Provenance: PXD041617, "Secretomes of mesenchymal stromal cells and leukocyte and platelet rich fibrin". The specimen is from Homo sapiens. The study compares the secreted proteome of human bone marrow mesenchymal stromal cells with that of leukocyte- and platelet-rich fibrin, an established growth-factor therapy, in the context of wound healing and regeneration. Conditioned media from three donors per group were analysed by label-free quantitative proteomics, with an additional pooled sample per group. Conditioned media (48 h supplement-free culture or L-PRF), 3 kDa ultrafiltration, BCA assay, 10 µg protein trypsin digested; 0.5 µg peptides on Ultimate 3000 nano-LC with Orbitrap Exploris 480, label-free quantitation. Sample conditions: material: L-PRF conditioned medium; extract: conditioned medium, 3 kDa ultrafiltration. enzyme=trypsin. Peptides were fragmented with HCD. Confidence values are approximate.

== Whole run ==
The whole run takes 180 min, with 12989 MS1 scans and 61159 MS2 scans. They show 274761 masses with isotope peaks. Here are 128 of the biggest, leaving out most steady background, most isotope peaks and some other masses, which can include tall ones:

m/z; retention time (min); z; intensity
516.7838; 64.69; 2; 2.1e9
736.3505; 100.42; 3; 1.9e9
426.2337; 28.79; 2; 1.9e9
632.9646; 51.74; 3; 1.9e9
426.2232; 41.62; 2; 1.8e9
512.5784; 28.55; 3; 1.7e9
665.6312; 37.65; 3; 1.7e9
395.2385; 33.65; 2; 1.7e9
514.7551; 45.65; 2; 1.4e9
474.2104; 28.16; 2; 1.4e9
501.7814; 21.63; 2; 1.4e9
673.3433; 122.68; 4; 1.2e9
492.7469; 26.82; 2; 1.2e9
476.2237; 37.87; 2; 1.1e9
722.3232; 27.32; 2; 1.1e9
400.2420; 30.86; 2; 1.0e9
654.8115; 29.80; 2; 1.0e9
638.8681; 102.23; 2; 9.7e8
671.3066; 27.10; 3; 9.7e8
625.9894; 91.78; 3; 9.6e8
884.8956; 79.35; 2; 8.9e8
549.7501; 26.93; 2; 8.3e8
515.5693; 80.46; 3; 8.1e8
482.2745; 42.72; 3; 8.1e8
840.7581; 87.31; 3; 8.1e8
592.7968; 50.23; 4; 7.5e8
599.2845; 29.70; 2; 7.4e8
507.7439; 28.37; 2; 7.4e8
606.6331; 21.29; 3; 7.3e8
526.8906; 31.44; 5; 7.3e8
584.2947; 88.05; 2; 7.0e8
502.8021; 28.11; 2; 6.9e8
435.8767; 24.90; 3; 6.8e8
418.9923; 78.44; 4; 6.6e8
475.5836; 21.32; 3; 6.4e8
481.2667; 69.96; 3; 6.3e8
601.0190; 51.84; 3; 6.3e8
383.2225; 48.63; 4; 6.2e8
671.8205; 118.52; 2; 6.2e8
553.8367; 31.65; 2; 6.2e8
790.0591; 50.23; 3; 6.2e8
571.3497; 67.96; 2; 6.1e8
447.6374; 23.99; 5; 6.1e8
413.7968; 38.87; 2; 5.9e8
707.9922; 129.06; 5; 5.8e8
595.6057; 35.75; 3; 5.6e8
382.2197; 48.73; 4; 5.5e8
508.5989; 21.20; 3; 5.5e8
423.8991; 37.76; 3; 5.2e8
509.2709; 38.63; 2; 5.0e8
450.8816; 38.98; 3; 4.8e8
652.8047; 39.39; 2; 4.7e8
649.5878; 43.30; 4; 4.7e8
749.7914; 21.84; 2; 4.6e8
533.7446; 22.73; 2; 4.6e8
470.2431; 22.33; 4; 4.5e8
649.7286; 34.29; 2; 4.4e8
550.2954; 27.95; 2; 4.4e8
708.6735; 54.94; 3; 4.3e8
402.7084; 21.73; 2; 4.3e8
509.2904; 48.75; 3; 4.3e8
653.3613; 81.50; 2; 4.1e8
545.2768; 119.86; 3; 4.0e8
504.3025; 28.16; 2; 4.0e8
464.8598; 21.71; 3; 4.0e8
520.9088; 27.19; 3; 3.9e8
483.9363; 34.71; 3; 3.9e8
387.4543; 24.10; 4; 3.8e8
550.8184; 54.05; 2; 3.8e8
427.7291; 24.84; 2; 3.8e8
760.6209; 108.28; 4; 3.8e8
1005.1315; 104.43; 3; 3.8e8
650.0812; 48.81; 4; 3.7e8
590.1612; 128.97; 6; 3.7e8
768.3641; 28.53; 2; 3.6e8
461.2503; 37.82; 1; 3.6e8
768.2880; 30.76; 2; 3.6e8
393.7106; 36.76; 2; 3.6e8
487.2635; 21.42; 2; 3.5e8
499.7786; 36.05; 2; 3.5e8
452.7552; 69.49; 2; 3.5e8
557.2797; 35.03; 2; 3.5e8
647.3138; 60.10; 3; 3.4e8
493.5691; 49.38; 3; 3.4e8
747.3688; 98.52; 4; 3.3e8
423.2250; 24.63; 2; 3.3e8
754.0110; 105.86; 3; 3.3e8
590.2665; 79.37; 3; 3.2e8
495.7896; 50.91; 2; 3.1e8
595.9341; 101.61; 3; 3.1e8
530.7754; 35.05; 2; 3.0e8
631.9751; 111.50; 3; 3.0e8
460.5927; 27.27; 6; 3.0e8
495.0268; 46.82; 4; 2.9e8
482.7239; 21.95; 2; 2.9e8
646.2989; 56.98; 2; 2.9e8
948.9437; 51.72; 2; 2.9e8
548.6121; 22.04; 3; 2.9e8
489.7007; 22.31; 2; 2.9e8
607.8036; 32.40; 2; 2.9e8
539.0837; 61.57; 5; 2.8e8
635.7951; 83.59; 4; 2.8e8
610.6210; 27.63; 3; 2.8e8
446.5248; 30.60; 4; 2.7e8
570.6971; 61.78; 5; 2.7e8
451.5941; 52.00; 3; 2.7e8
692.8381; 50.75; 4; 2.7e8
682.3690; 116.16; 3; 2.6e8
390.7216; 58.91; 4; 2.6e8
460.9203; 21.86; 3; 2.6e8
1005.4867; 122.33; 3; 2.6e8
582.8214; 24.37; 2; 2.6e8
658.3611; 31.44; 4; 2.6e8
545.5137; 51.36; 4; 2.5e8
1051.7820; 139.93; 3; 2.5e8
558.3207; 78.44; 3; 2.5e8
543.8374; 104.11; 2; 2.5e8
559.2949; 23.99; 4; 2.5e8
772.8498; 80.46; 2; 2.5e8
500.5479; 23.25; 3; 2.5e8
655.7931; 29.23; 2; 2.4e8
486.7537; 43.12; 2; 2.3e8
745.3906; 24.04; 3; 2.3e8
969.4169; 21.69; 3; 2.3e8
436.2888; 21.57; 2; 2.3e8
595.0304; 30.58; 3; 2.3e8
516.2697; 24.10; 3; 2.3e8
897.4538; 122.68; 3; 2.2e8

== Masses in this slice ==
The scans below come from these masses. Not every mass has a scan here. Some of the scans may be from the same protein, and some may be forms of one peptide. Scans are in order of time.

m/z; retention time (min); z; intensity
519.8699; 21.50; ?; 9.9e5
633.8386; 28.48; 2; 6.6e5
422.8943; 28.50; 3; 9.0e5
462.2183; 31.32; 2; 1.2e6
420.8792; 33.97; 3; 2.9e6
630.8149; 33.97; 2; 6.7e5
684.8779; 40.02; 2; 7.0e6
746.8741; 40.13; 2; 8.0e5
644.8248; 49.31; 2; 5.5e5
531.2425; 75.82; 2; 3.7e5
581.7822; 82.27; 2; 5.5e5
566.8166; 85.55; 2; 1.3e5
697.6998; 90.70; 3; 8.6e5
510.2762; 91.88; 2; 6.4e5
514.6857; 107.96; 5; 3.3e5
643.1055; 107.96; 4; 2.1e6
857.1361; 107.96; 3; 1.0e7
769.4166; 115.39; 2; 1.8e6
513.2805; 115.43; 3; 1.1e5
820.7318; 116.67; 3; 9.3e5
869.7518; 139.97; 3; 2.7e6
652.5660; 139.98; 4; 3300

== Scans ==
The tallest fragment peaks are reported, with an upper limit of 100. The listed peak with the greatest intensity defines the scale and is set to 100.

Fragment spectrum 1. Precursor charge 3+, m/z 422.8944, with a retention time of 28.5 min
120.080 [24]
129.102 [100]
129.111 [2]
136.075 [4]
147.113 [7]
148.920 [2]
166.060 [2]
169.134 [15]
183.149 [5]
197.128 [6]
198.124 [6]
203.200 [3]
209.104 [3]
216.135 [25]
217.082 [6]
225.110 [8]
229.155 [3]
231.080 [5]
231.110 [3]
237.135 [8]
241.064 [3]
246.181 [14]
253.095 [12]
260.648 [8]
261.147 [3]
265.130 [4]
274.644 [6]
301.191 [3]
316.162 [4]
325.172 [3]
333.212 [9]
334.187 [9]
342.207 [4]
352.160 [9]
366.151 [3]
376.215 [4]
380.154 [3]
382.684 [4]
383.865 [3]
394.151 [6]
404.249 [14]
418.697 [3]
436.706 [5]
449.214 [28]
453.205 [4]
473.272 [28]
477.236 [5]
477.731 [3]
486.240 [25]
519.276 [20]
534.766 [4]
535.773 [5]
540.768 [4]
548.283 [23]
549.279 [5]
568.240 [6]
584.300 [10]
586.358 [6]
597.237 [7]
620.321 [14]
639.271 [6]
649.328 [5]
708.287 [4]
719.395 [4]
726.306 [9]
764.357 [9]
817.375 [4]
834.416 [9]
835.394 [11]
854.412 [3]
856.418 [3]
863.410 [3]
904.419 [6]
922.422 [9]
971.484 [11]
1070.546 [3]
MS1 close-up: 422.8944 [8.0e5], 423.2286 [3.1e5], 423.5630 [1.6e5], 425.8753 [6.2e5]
Matched peaks: a2 (169.134), b2 (197.128), y2-NH3 (229.155), y2 (246.181), b5++ (274.644), y3 (333.212), int(PVH) (334.187), int(VHD) (352.160), y4 (404.249), int(PVHD) (449.214), int(HDVT) (453.205), y9-H2O++ (477.236), y9-NH3++ (477.731), y9++ (486.240), y5 (519.276), y10++ (535.773), b5 (548.283), y11++ (584.300), y6 (620.321), int(PVHDVT) (649.328), y7 (719.395), y8 (834.416), b8 (863.410), y9 (971.484), y10 (1070.546)
Shortlist:
1) VPVHDVTDASKV (confidence 99%)
Source protein: Filamin-A (FLNA, P21333)

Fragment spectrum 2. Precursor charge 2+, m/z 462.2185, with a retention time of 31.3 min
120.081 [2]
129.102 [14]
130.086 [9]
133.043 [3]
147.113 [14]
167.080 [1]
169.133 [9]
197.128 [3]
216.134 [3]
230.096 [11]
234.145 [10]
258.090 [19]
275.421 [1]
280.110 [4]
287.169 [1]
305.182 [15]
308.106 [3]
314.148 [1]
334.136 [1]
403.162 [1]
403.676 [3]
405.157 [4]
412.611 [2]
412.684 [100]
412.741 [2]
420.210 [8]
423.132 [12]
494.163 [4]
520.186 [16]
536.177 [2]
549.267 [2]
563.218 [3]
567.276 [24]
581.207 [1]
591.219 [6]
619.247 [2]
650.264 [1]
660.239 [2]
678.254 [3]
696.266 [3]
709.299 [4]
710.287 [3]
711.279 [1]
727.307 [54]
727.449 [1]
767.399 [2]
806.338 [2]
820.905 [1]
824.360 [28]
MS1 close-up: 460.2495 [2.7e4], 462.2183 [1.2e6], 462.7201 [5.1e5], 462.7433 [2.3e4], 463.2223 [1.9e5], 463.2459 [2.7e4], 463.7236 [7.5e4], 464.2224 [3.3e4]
Matched peaks: Imm-F (120.081), y1-H2O (129.102), y1-NH3 (130.086), Imm-C(cam) (133.043), y1 (147.113), a2 (169.133), b2 (197.128), y2-H2O (216.134), int(PC[+57.0215]-CO) (230.096), y2 (234.145), int(PC[+57.0215]) (258.090), int(C[+57.0215]F-CO) (280.110), y3-H2O (287.169), y3 (305.182), int(C[+57.0215]F) (308.106), y7-H2O++ (403.676), int(PC[+57.0215]F) (405.157), y7++ (412.684), y4 (420.210), int(C[+57.0215]FD) (423.132), int(PC[+57.0215]FD) (520.186), y5-H2O (549.267), y5 (567.276), int(PC[+57.0215]FDA) (591.219), int(PC[+57.0215]FDAS) (678.254), y6-H2O (709.299), y6-NH3 (710.287), y6 (727.307), y7 (824.360)
Shortlist:
1) VPC[+57.0215]FDASK (confidence 99%)
Source protein: Filamin-A (FLNA, P21333)

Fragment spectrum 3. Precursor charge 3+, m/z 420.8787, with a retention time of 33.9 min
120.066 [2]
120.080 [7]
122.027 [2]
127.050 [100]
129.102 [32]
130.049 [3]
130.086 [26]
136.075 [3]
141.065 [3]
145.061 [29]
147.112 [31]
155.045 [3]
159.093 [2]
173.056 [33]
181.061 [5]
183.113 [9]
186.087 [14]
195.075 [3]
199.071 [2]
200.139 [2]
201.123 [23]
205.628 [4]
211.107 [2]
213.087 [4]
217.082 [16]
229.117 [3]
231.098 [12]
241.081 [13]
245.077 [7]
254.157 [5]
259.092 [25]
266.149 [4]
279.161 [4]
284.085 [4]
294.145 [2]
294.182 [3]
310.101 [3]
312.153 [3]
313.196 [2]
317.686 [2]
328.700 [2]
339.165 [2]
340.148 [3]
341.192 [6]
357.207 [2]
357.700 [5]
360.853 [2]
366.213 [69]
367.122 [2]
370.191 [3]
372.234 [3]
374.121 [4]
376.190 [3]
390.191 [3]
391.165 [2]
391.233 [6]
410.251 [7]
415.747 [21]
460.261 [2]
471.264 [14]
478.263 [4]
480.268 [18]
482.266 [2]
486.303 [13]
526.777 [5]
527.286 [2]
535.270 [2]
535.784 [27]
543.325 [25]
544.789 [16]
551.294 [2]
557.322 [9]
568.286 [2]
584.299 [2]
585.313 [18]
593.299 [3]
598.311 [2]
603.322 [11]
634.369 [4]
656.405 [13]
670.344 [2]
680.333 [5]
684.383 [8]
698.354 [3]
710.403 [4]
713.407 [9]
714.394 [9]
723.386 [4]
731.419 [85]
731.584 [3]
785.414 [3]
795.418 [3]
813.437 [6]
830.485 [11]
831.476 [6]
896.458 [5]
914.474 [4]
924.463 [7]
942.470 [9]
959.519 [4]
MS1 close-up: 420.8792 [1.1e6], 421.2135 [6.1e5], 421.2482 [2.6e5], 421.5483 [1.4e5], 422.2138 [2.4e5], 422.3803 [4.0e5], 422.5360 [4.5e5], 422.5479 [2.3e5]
Matched peaks: Imm-F (120.080), y1-H2O (129.102), y1-NH3 (130.086), a2 (145.061), y1 (147.112), b2-H2O (155.045), b2 (173.056), int(EV-CO) (201.123), int(EV-H2O) (211.107), int(DE-CO) (217.082), int(EV) (229.117), int(EE-CO) (231.098), int(EE-H2O) (241.081), int(DE) (245.077), int(EE) (259.092), b3-H2O (284.085), y2 (294.182), y5++ (317.686), int(PRS) (341.192), y6-H2O++ (357.207), y6-NH3++ (357.700), y6++ (366.213), int(DEE) (374.121), y3 (391.233), y7++ (415.747), y8-H2O++ (471.264), y4 (478.263), y8++ (480.268), y9-H2O++ (535.784), y9++ (544.789), int(PRSPF) (585.313), y10-H2O++ (593.299), y5 (634.369), y6-H2O (713.407), y6-NH3 (714.394), y6 (731.419), y7 (830.485)
Shortlist:
1) GDEEVPRSPFK (confidence 99%)
Source protein: Filamin-A (FLNA, P21333)

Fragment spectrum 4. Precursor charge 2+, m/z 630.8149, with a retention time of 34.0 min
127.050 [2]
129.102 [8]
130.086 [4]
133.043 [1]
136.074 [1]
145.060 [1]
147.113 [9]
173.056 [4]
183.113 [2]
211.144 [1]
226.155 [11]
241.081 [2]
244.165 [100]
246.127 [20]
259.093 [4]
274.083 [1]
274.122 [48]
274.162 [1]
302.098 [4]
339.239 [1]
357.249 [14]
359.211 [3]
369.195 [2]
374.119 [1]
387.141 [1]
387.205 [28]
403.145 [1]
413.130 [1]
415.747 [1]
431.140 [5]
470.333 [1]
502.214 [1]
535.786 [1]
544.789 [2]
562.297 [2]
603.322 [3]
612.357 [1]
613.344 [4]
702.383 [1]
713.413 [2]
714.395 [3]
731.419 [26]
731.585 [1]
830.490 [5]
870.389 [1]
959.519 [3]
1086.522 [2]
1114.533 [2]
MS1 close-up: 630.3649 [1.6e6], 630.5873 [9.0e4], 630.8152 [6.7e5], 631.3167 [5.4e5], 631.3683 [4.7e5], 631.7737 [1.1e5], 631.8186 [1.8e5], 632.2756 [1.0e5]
The same neutral mass as scan 3, in a different charge state and at about the same time. The peaks in common include that scan's b2, y1, y6, y7, y7++ and y9++.
Matched peaks: y1-H2O (129.102), y1-NH3 (130.086), a2 (145.060), y1 (147.113), b2 (173.056), b3 (302.098), int(DEE) (374.119), a4 (403.145), b4-H2O (413.130), y7++ (415.747), b4 (431.140), y9-H2O++ (535.786), y9++ (544.789), y6-H2O (713.413), y6-NH3 (714.395), y6 (731.419), y7 (830.490), b8 (870.389)
Shortlist:
1) GDEEVPRSPFK (confidence 95%)
Source protein: Filamin-A (FLNA, P21333)

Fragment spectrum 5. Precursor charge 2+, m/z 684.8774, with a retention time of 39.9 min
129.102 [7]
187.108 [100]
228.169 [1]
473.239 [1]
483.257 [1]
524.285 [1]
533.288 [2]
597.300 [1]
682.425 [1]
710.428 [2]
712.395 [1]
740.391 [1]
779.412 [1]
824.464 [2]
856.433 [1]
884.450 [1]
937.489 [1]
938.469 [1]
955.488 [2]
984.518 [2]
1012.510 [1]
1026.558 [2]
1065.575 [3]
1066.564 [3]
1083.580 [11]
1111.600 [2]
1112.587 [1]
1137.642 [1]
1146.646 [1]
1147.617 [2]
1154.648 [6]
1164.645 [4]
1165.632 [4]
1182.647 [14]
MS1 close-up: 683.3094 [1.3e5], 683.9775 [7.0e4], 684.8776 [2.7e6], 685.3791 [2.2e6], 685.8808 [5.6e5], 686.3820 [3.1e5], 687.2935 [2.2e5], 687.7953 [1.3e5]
Matched peaks: y2 (187.108), b2 (228.169), int(PGLNT) (483.257), b12-H2O++ (533.288), b9 (824.464), b11 (1026.558), b12-H2O (1065.575), b12 (1083.580), a13 (1154.648), b13-H2O (1164.645), b13-NH3 (1165.632), b13 (1182.647)
Shortlist:
1) VKASGPGLNTTGVPA (confidence 90%)
Source protein: Filamin-A (FLNA, P21333)

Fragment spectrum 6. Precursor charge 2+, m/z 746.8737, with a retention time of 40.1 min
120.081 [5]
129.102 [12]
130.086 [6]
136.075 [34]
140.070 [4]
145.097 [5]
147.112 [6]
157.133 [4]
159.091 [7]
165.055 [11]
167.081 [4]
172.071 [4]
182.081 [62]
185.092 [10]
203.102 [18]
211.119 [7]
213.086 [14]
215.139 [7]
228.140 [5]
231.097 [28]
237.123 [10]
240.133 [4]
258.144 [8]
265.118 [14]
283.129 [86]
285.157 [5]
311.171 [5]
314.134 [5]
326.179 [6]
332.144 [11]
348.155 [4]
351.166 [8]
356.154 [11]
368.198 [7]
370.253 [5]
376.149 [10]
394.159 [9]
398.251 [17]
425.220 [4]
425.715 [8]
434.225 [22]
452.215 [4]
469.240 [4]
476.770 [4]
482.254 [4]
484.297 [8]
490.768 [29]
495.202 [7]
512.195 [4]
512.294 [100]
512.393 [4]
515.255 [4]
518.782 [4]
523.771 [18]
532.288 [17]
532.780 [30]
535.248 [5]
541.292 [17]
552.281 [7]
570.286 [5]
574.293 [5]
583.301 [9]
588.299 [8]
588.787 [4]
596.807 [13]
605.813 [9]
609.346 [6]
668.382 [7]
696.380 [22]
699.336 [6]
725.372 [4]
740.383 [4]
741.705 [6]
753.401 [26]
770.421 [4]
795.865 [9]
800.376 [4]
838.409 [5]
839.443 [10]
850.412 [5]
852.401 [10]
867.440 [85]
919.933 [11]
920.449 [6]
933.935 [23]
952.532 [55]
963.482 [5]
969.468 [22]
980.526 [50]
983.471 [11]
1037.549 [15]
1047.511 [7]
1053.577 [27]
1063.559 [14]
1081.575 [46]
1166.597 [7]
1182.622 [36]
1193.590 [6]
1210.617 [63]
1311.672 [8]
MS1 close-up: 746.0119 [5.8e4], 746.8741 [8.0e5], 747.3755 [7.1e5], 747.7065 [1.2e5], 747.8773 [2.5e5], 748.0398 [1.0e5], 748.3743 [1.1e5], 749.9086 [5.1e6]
Matched peaks: Imm-Y (136.075), int(PS-H2O) (167.081), int(GN) (172.071), y1 (182.081), int(PS) (185.092), int(TE-CO) (203.102), b2-NH3 (211.119), int(TE-H2O) (213.086), int(LT) (215.139), int(TE) (231.097), y2-H2O (265.118), y2 (283.129), int(VAN) (285.157), int(TET-H2O) (314.134), int(TET) (332.144), int(NPSG) (356.154), b8-H2O++ (368.198), a4 (370.253), y3-H2O (394.159), b4 (398.251), b9-H2O++ (425.220), b9-NH3++ (425.715), b9++ (434.225), int(PSGNL) (469.240), b10-NH3++ (482.254), a5 (484.297), b10++ (490.768), b5 (512.294), b11-H2O++ (532.288), b11-NH3++ (532.780), b11++ (541.292), int(PSGNLT) (570.286), b12-H2O++ (596.807), b12++ (605.813), b6 (609.346), a7 (668.382), b7 (696.380), b8 (753.401), a9 (839.443), b9-NH3 (850.412), b9 (867.440), a10 (952.532), b10 (980.526), a11 (1053.577), b11-H2O (1063.559), b11 (1081.575), a12 (1182.622), b12-NH3 (1193.590), b12 (1210.617), b13 (1311.672)
Shortlist:
1) ARVANPSGNLTETY (confidence 99%)
Source protein: Filamin-A (FLNA, P21333)

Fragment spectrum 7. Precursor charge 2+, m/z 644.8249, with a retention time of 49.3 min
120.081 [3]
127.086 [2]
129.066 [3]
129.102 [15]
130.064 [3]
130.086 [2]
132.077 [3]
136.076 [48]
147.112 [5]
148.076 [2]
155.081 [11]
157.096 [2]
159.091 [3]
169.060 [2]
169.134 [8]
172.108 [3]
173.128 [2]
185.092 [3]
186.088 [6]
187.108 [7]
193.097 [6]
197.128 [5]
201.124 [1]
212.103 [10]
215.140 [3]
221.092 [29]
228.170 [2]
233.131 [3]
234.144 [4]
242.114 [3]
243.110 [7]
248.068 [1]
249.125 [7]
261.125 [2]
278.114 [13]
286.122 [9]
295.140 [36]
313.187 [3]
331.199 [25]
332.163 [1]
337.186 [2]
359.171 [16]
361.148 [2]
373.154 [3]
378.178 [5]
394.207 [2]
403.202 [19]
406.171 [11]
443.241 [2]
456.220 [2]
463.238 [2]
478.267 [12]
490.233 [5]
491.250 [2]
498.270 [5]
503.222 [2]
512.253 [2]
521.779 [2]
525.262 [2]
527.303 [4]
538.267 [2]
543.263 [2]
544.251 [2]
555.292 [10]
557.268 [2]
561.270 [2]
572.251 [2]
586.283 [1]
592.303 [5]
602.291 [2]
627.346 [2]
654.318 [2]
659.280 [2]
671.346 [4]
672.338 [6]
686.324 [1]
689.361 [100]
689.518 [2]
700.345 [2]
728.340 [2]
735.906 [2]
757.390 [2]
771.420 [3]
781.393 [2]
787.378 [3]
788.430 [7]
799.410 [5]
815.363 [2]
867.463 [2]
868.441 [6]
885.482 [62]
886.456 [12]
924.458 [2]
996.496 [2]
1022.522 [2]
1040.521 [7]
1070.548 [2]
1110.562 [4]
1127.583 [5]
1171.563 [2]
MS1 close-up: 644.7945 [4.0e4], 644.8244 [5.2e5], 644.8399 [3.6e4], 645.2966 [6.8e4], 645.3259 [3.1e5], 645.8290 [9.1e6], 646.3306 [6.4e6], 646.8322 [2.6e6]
Matched peaks: b2 (228.170), y2 (249.125), y4 (403.202), y5 (490.233), b11-NH3++ (512.253), b12++ (586.283), b7 (686.324), y8 (757.390), a8 (771.420), b8-H2O (781.393), b8 (799.410), b9-H2O (868.441), b9 (886.456), b11-H2O (1022.522), b11 (1040.521), b12 (1171.563)
Shortlist:
1) VKC[+57.0215]SGPGLSPGMV (confidence 85%)
2) other (confidence 15%)
Source protein: Filamin-A (FLNA, P21333)

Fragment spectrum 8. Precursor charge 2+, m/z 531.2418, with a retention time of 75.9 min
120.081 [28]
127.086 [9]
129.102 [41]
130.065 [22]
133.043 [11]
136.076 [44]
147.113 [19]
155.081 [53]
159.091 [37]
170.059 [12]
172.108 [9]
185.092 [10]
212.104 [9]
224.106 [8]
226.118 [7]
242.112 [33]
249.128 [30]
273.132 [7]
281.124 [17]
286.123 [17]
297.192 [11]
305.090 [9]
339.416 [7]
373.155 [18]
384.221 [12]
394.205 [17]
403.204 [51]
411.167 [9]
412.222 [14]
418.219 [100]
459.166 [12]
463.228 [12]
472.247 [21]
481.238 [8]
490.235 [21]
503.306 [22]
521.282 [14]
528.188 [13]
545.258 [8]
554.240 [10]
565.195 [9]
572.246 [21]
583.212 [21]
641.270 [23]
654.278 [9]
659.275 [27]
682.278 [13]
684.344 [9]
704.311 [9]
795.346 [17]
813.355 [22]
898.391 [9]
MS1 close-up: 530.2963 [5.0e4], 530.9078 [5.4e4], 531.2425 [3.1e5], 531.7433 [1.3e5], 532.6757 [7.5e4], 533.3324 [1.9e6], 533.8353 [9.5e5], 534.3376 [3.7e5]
Against scan 7, this peptide measures about 227.17 Da lighter. Recurring here: scan 7's y2, y4 and y5. Moved by the same mass: scan 7's b7 to 459.166 (b5 here), b8 to 572.246 (b6 here), b9 to 659.275 (b7 here), b11 to 813.355 (b9 here).
Matched peaks: a1 (133.043), int(GPG) (212.104), int(SGP) (242.112), y2 (249.128), int(PGM) (286.123), b3 (305.090), int(SPGM) (373.155), y4 (403.204), b5 (459.166), y5 (490.235), b6-H2O (554.240), b6 (572.246), b7-H2O (641.270), b7 (659.275), b9-H2O (795.346), b9 (813.355)
Shortlist:
1) C[+57.0215]SGPGLSPGMV (confidence 99%)
Source protein: Filamin-A (FLNA, P21333)

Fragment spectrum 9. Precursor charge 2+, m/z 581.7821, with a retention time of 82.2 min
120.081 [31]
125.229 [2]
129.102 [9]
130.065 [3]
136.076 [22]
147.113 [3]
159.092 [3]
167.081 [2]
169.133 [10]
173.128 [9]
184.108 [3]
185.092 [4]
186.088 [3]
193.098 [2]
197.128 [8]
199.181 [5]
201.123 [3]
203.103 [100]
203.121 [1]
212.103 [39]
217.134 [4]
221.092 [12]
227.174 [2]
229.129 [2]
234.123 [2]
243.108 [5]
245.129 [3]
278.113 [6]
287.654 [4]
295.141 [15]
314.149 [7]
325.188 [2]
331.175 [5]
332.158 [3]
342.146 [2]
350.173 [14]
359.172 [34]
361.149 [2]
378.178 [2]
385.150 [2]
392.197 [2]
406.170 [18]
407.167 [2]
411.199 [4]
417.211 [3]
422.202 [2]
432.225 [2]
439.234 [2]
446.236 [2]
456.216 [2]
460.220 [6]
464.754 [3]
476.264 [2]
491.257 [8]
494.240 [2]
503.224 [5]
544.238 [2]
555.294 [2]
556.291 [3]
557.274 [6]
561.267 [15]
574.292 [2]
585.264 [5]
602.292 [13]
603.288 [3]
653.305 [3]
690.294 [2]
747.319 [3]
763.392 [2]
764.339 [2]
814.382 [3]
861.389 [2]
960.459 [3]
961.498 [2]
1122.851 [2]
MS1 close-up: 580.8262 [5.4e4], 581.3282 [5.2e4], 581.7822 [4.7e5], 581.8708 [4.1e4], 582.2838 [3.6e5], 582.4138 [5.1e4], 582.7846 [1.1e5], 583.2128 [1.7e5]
Matched peaks: Imm-F (120.081), Imm-Y (136.076), int(PV-CO) (169.133), int(PN-CO) (184.108), y2-H2O (185.092), int(GQ) (186.088), a2 (193.098), int(PV) (197.128), y2 (203.103), int(PN) (212.103), int(FP-CO) (217.134), b2 (221.092), int(GGQ) (243.108), int(FP) (245.129), b3 (278.113), int(QPV) (325.188), y3-H2O (332.158), y3 (350.173), int(PNF) (359.172), a4 (378.178), b4 (406.170), b5 (503.224), y5-NH3 (544.238), int(PVPNF) (555.294), y5 (561.267), b6-NH3 (585.264), b6 (602.292), b9 (960.459)
Shortlist:
1) YGGQPVPNFPS (confidence 99%)
Source protein: Filamin-A (FLNA, P21333)

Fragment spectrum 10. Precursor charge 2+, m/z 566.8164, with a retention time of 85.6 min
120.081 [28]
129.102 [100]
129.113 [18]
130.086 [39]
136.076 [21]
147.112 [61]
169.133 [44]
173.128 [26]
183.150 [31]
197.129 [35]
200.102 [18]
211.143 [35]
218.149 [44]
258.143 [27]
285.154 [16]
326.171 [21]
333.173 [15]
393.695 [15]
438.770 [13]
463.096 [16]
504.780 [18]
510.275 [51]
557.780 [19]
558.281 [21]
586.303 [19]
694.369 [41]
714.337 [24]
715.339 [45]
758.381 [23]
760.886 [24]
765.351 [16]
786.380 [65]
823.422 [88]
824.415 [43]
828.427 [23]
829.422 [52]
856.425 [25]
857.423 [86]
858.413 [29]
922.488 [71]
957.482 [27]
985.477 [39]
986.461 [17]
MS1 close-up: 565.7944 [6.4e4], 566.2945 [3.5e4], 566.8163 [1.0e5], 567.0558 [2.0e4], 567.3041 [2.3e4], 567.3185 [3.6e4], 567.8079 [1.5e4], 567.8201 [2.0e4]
Matched peaks: Imm-F (120.081), y1-H2O (129.102), y1-NH3 (130.086), y1 (147.112), a2 (183.150), b2 (211.143), y2 (218.149), int(PVE) (326.171), y3 (333.173), y9++ (510.275), y6 (694.369), y7 (823.422), y8 (922.488)
Shortlist:
1) LPVEFTIDAK (confidence 99%)
Source protein: Filamin-A (FLNA, P21333)

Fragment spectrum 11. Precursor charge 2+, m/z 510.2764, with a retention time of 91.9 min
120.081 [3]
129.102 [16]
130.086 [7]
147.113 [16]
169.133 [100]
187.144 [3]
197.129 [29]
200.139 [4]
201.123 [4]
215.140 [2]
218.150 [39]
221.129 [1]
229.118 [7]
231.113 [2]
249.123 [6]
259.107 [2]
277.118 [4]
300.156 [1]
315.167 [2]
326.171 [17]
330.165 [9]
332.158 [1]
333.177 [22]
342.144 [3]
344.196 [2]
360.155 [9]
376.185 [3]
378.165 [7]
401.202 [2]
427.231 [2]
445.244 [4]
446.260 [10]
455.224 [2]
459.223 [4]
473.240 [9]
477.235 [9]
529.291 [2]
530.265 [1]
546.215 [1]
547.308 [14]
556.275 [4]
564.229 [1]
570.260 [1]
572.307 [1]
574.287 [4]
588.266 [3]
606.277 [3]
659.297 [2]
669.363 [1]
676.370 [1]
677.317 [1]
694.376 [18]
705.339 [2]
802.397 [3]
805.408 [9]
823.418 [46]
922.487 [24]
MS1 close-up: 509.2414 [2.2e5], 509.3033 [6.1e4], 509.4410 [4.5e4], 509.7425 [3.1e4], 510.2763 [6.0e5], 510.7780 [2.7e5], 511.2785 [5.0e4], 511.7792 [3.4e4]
Compared with scan 10, this peptide measures about 113.08 Da lighter. Shared peaks include scan 10's y1, y2, y3, y6, y7 and y8.
Matched peaks: Imm-F (120.081), y1-H2O (129.102), y1-NH3 (130.086), y1 (147.113), a2 (169.133), int(TI-CO) (187.144), b2 (197.129), y2-H2O (200.139), y2-NH3 (201.123), int(TI) (215.140), y2 (218.150), int(FT-CO) (221.129), int(VE) (229.118), int(FT-H2O) (231.113), int(FT) (249.123), int(EF-H2O) (259.107), int(EF) (277.118), int(IDA) (300.156), y3-H2O (315.167), b3 (326.171), int(TID) (330.165), y3 (333.177), int(EFT-H2O) (360.155), int(VEF) (376.185), int(EFT) (378.165), int(TIDA) (401.202), a4 (445.244), y4 (446.260), b4-H2O (455.224), b4 (473.240), int(VEFT) (477.235), y5 (547.308), b5-H2O (556.275), b5 (574.287), b6-H2O (669.363), y6-H2O (676.370), y6 (694.376), b7 (802.397), y7-H2O (805.408), y7 (823.418), y8 (922.487)
Shortlist:
1) PVEFTIDAK (confidence 99%)
Source protein: Filamin-A (FLNA, P21333)

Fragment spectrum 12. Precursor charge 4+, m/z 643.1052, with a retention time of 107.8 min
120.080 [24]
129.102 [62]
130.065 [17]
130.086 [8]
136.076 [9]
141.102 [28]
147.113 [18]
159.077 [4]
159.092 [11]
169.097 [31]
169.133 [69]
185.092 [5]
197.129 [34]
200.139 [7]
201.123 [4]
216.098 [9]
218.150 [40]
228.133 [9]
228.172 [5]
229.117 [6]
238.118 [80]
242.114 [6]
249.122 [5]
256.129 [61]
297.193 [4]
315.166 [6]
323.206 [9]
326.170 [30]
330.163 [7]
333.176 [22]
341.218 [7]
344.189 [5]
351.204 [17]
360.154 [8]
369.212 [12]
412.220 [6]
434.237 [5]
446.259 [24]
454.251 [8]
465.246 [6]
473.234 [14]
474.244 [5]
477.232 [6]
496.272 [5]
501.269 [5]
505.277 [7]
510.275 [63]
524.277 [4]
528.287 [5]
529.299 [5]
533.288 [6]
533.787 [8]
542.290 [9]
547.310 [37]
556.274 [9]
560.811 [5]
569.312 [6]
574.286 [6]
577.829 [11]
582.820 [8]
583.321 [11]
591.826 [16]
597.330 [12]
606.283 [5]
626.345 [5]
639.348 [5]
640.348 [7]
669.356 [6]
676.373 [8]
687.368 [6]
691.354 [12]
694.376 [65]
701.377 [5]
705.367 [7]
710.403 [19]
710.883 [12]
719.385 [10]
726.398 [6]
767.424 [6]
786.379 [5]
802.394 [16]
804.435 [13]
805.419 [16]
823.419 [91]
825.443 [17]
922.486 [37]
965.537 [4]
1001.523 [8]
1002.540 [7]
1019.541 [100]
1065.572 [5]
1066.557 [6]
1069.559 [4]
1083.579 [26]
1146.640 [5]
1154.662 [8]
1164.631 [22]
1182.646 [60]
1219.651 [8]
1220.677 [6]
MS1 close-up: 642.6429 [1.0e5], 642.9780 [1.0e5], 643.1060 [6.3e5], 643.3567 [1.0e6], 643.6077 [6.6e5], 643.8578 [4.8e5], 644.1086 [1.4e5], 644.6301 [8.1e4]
Compared with scan 5, the neutral mass is about 1200.65 Da heavier. Shared peaks include that scan's b2, b12 and b13.
Matched peaks: Imm-F (120.080), y1-H2O (129.102), y1-NH3 (130.086), b3-H2O++ (141.102), y1 (147.113), int(AS) (159.077), int(PA) (169.097), int(VP-CO) (169.133), int(VP) (197.129), y2-H2O (200.139), y2-NH3 (201.123), int(NT) (216.098), y2 (218.150), int(LN) (228.133), b2 (228.172), int(VE) (229.117), int(PAS-H2O) (238.118), int(SGP) (242.114), int(FT) (249.122), int(PAS) (256.129), y3-H2O (315.166), int(PVE) (326.170), int(TID) (330.163), y3 (333.176), b4-NH3 (369.212), y4 (446.259), b10-H2O++ (454.251), int(VEFT) (477.232), y9-H2O++ (501.269), y9++ (510.275), y5-H2O (529.299), b12-H2O++ (533.288), b12-NH3++ (533.787), b12++ (542.290), y5 (547.310), int(PVEFT) (574.286), b13-H2O++ (582.820), b13-NH3++ (583.321), b13++ (591.826), b7 (597.330), b14++ (640.348), y6-H2O (676.373), int(PVEFTI) (687.368), y6 (694.376), b16-NH3++ (710.883), b16++ (719.385), b17-NH3++ (767.424), y7-H2O (805.419), y7 (823.419), y8 (922.486), y9-H2O (1001.523), y9 (1019.541), b12-H2O (1065.572), b12-NH3 (1066.557), b12 (1083.579), b13-H2O (1164.631), b13 (1182.646), y11 (1219.651)
Shortlist:
1) VKASGPGLNTTGVPASLPVEFTIDAK (confidence 99%)
Source protein: Filamin-A (FLNA, P21333)

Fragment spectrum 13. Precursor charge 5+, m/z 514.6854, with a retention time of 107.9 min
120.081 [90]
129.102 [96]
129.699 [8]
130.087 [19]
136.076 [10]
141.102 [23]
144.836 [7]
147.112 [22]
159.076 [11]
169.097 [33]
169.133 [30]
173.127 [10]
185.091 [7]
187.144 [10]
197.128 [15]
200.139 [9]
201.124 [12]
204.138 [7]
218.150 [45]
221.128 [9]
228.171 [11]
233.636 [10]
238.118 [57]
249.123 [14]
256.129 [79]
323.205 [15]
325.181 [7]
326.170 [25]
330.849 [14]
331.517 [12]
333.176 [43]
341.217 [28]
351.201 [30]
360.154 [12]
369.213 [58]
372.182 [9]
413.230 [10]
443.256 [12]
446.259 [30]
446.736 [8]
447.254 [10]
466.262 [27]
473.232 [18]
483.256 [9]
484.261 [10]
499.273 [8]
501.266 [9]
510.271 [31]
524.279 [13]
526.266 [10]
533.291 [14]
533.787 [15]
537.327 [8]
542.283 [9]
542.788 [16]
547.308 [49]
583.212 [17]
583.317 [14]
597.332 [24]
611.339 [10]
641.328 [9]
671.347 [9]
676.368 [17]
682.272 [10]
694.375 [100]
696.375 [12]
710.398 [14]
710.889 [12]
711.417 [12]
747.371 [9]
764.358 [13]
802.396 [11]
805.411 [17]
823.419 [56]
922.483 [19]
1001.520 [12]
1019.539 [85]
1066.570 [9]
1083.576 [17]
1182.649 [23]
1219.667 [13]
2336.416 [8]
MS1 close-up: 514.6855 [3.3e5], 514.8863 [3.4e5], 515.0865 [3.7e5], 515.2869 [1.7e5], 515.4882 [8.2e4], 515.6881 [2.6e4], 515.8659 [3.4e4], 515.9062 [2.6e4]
The same neutral mass as scan 12, in a different charge state and at about the same time. The peaks in common include that scan's y4, y5, y6, y7, y8, y9, y9++ and y11.
Matched peaks: Imm-F (120.081), y1-H2O (129.102), y1-NH3 (130.087), b3-H2O++ (141.102), y1 (147.112), int(AS) (159.076), int(PA) (169.097), int(VP-CO) (169.133), int(VP) (197.128), y2-H2O (200.139), y2-NH3 (201.124), y2 (218.150), int(FT-CO) (221.128), b2 (228.171), int(PAS-H2O) (238.118), int(FT) (249.123), int(PAS) (256.129), int(PVE) (326.170), y3 (333.176), b4-NH3 (369.213), b5 (443.256), y4 (446.259), int(PASLP) (466.262), int(PGLNT) (483.256), y9-H2O++ (501.266), y9++ (510.271), b12-H2O++ (533.291), b12-H2O++ isotope (533.787), b12++ (542.283), y5 (547.308), b13-NH3++ (583.317), b7 (597.332), y6-H2O (676.368), y6 (694.375), y7-H2O (805.411), y7 (823.419), y8 (922.483), y9-H2O (1001.520), y9 (1019.539), b12 (1083.576), b13 (1182.649), y11 (1219.667)
Shortlist:
1) VKASGPGLNTTGVPASLPVEFTIDAK (confidence 99%)
Source protein: Filamin-A (FLNA, P21333)

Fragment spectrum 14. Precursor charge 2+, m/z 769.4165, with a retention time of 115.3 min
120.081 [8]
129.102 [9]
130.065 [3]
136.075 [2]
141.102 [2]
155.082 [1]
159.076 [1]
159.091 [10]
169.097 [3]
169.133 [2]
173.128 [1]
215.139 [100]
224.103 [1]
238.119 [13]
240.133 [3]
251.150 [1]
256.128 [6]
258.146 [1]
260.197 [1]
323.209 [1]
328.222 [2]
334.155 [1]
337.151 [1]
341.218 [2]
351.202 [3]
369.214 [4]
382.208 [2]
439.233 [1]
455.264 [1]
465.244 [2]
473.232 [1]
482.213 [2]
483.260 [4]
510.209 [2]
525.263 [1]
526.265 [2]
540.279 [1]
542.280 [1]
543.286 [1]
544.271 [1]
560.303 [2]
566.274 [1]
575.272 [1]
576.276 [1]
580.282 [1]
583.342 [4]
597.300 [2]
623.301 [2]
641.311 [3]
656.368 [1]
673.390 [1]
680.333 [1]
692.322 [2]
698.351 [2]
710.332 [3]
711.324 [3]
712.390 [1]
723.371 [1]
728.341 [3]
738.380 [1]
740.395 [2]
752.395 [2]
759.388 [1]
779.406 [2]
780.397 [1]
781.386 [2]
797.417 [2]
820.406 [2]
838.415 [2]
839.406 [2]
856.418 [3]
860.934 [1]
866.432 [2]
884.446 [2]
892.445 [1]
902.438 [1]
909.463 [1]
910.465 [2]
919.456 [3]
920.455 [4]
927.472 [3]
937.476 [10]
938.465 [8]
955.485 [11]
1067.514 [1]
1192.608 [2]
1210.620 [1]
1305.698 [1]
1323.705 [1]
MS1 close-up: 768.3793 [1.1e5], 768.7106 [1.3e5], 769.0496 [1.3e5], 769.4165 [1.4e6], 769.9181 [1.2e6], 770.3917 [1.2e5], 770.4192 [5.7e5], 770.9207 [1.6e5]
Matched peaks: int(PA-CO) (141.102), int(GP) (155.082), b2 (159.076), int(PA) (169.097), y2 (215.139), int(PAS-H2O) (238.119), int(TGV-H2O) (240.133), int(PAS) (256.128), int(TGV) (258.146), y3 (328.222), int(PASL) (369.214), int(PGLN) (382.208), a6 (455.264), b6-H2O (465.244), b6 (483.260), b7-NH3 (580.282), y6 (583.342), b7 (597.300), b8-H2O (680.333), b8 (698.351), b9-H2O (781.386), b10-H2O (838.415), b10 (856.418), b11-H2O (937.476), b11-NH3 (938.465), b11 (955.485), b14-H2O (1192.608), b14 (1210.620), b15-H2O (1305.698), b15 (1323.705)
Shortlist:
1) ASGPGLNTTGVPASLPV (confidence 98%)
Source protein: Filamin-A (FLNA, P21333)

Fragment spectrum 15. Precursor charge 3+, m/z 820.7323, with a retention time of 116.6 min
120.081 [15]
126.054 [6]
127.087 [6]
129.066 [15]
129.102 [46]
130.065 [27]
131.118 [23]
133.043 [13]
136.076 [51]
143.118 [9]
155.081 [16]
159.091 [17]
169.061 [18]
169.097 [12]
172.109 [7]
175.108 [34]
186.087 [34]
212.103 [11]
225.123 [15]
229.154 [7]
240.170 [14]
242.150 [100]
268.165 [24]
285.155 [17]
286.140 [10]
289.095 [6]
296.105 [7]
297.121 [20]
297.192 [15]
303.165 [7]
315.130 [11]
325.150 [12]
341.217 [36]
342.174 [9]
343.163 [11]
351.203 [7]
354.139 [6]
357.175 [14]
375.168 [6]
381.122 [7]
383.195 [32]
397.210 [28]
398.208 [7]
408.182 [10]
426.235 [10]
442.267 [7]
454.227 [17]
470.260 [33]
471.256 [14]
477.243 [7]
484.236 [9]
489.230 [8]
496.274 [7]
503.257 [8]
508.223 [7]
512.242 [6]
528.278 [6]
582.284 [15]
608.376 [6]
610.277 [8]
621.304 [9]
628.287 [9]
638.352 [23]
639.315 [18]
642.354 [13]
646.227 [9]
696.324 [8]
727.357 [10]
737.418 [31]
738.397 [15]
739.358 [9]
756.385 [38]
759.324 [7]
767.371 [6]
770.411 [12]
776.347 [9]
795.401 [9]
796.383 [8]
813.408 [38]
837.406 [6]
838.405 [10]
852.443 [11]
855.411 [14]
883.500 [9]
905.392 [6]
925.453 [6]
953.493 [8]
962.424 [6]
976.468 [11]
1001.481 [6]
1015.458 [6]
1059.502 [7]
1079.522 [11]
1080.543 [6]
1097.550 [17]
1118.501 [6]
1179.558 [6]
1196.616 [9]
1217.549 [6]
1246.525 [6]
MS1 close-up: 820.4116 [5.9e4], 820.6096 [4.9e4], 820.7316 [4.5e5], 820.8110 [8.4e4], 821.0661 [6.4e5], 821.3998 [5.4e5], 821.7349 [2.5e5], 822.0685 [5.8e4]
Matched peaks: Imm-C(cam) (133.043), Imm-Y (136.076), y2 (175.108), int(GPG) (212.103), b2-NH3 (225.123), b2 (242.150), int(PAV) (268.165), y3-H2O (285.155), y3-NH3 (286.140), int(EGQ-H2O) (297.121), y3 (303.165), int(EGQ) (315.130), b3 (341.217), y4-H2O (342.174), y4-NH3 (343.163), int(QVE) (357.175), int(YGPG) (375.168), int(C[+57.0215]YG) (381.122), int(PAVD) (383.195), int(VEPA) (397.210), a4 (442.267), int(QVEP) (454.227), b4 (470.260), int(PAVDT) (484.236), y5 (489.230), int(PGIEGQ) (582.284), b6 (638.352), b7 (737.418), y8-NH3 (739.358), y8 (756.385), y9-H2O (795.401), y9-NH3 (796.383), y9 (813.408), b8 (852.443), b9 (953.493), y10 (976.468), b11 (1097.550), y11-H2O (1118.501), b12 (1196.616)
Shortlist:
1) LQVEPAVDTSGVQC[+57.0215]YGPGIEGQGV (confidence 99%)
Source protein: Filamin-A (FLNA, P21333)

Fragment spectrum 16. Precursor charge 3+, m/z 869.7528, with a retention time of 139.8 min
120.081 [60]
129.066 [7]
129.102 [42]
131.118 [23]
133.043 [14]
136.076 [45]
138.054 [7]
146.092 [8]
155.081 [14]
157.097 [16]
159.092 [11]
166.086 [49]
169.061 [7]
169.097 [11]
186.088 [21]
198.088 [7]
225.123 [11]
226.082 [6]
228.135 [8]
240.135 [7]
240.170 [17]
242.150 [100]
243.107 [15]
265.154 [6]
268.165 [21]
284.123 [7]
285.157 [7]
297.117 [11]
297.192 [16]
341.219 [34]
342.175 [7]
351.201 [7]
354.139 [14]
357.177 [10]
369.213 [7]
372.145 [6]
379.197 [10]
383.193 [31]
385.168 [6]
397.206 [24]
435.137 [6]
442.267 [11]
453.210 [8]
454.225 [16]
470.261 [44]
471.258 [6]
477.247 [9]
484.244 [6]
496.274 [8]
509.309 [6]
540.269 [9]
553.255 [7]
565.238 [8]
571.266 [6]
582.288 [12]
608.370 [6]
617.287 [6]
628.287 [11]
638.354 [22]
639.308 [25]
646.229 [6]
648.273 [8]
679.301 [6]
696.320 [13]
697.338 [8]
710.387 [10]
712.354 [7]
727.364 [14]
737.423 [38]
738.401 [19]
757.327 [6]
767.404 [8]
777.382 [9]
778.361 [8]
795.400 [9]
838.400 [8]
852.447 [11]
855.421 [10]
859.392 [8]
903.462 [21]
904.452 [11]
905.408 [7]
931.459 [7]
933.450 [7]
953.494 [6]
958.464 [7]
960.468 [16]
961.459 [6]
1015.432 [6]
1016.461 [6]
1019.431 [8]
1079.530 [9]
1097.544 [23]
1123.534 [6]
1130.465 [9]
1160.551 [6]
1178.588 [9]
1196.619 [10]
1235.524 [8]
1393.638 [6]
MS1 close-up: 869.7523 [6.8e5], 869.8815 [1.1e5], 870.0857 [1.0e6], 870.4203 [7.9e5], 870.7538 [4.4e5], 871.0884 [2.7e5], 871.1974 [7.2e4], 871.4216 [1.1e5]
Against scan 15, the neutral mass is about 147.06 Da heavier. Shared peaks include scan 15's b3, b4, b6, b7, b8, b9, b11 and b12. Moved by the same mass: scan 15's y8 to 903.462 (y9 here), y9 to 960.468 (y10 here), y10 to 1123.534 (y11 here).
Matched peaks: Imm-F (120.081), Imm-C(cam) (133.043), Imm-Y (136.076), y1 (166.086), b2-NH3 (225.123), b2 (242.150), int(GQG) (243.107), y2 (265.154), int(PAV) (268.165), int(GVQ) (285.157), b3 (341.219), int(GQGV) (342.175), int(QVE) (357.177), int(PAVD) (383.193), int(VEPA) (397.206), a4 (442.267), b4 (470.261), int(PAVDT) (484.244), int(PGIEGQ) (582.288), b6 (638.354), b7 (737.423), b8 (852.447), y9 (903.462), b9 (953.494), y10 (960.468), b11-H2O (1079.530), b11 (1097.544), y11 (1123.534), b12-H2O (1178.588), b12 (1196.619), y13-H2O (1393.638)
Shortlist:
1) LQVEPAVDTSGVQC[+57.0215]YGPGIEGQGVF (confidence 99%)
Source protein: Filamin-A (FLNA, P21333)

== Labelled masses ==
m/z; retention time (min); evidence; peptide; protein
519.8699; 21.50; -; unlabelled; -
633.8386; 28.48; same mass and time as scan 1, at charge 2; VPVHDVTDASKV; FLNA
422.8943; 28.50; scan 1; VPVHDVTDASKV; FLNA
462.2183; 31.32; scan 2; VPC[+57.0215]FDASK; FLNA
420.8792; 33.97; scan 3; GDEEVPRSPFK; FLNA
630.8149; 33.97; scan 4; GDEEVPRSPFK; FLNA
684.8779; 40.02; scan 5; VKASGPGLNTTGVPA; FLNA
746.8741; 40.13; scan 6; ARVANPSGNLTETY; FLNA
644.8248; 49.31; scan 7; VKC[+57.0215]SGPGLSPGMV; FLNA
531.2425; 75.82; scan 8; C[+57.0215]SGPGLSPGMV; FLNA
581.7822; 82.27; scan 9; YGGQPVPNFPS; FLNA
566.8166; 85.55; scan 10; LPVEFTIDAK; FLNA
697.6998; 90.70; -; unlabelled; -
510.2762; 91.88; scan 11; PVEFTIDAK; FLNA
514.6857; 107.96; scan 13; VKASGPGLNTTGVPASLPVEFTIDAK; FLNA
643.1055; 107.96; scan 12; VKASGPGLNTTGVPASLPVEFTIDAK; FLNA
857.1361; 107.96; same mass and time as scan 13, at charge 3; VKASGPGLNTTGVPASLPVEFTIDAK; FLNA
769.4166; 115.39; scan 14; ASGPGLNTTGVPASLPV; FLNA
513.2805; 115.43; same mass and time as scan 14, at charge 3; ASGPGLNTTGVPASLPV; FLNA
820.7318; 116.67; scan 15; LQVEPAVDTSGVQC[+57.0215]YGPGIEGQGV; FLNA
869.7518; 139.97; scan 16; LQVEPAVDTSGVQC[+57.0215]YGPGIEGQGVF; FLNA
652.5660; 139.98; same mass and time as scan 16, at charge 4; LQVEPAVDTSGVQC[+57.0215]YGPGIEGQGVF; FLNA

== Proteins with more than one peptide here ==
- Scans 1, 2, 3, 4, 5, 6, 7, 8, 9, 10, 11, 12, 13, 14, 15 and 16: 14 peptides of Filamin-A (FLNA, P21333). These scans cover residues 1155-1162, 1235-1245, 1247-1271, 1295-1308, 1440-1463, 1526-1536 and 1548-1573 of its 2647 residues.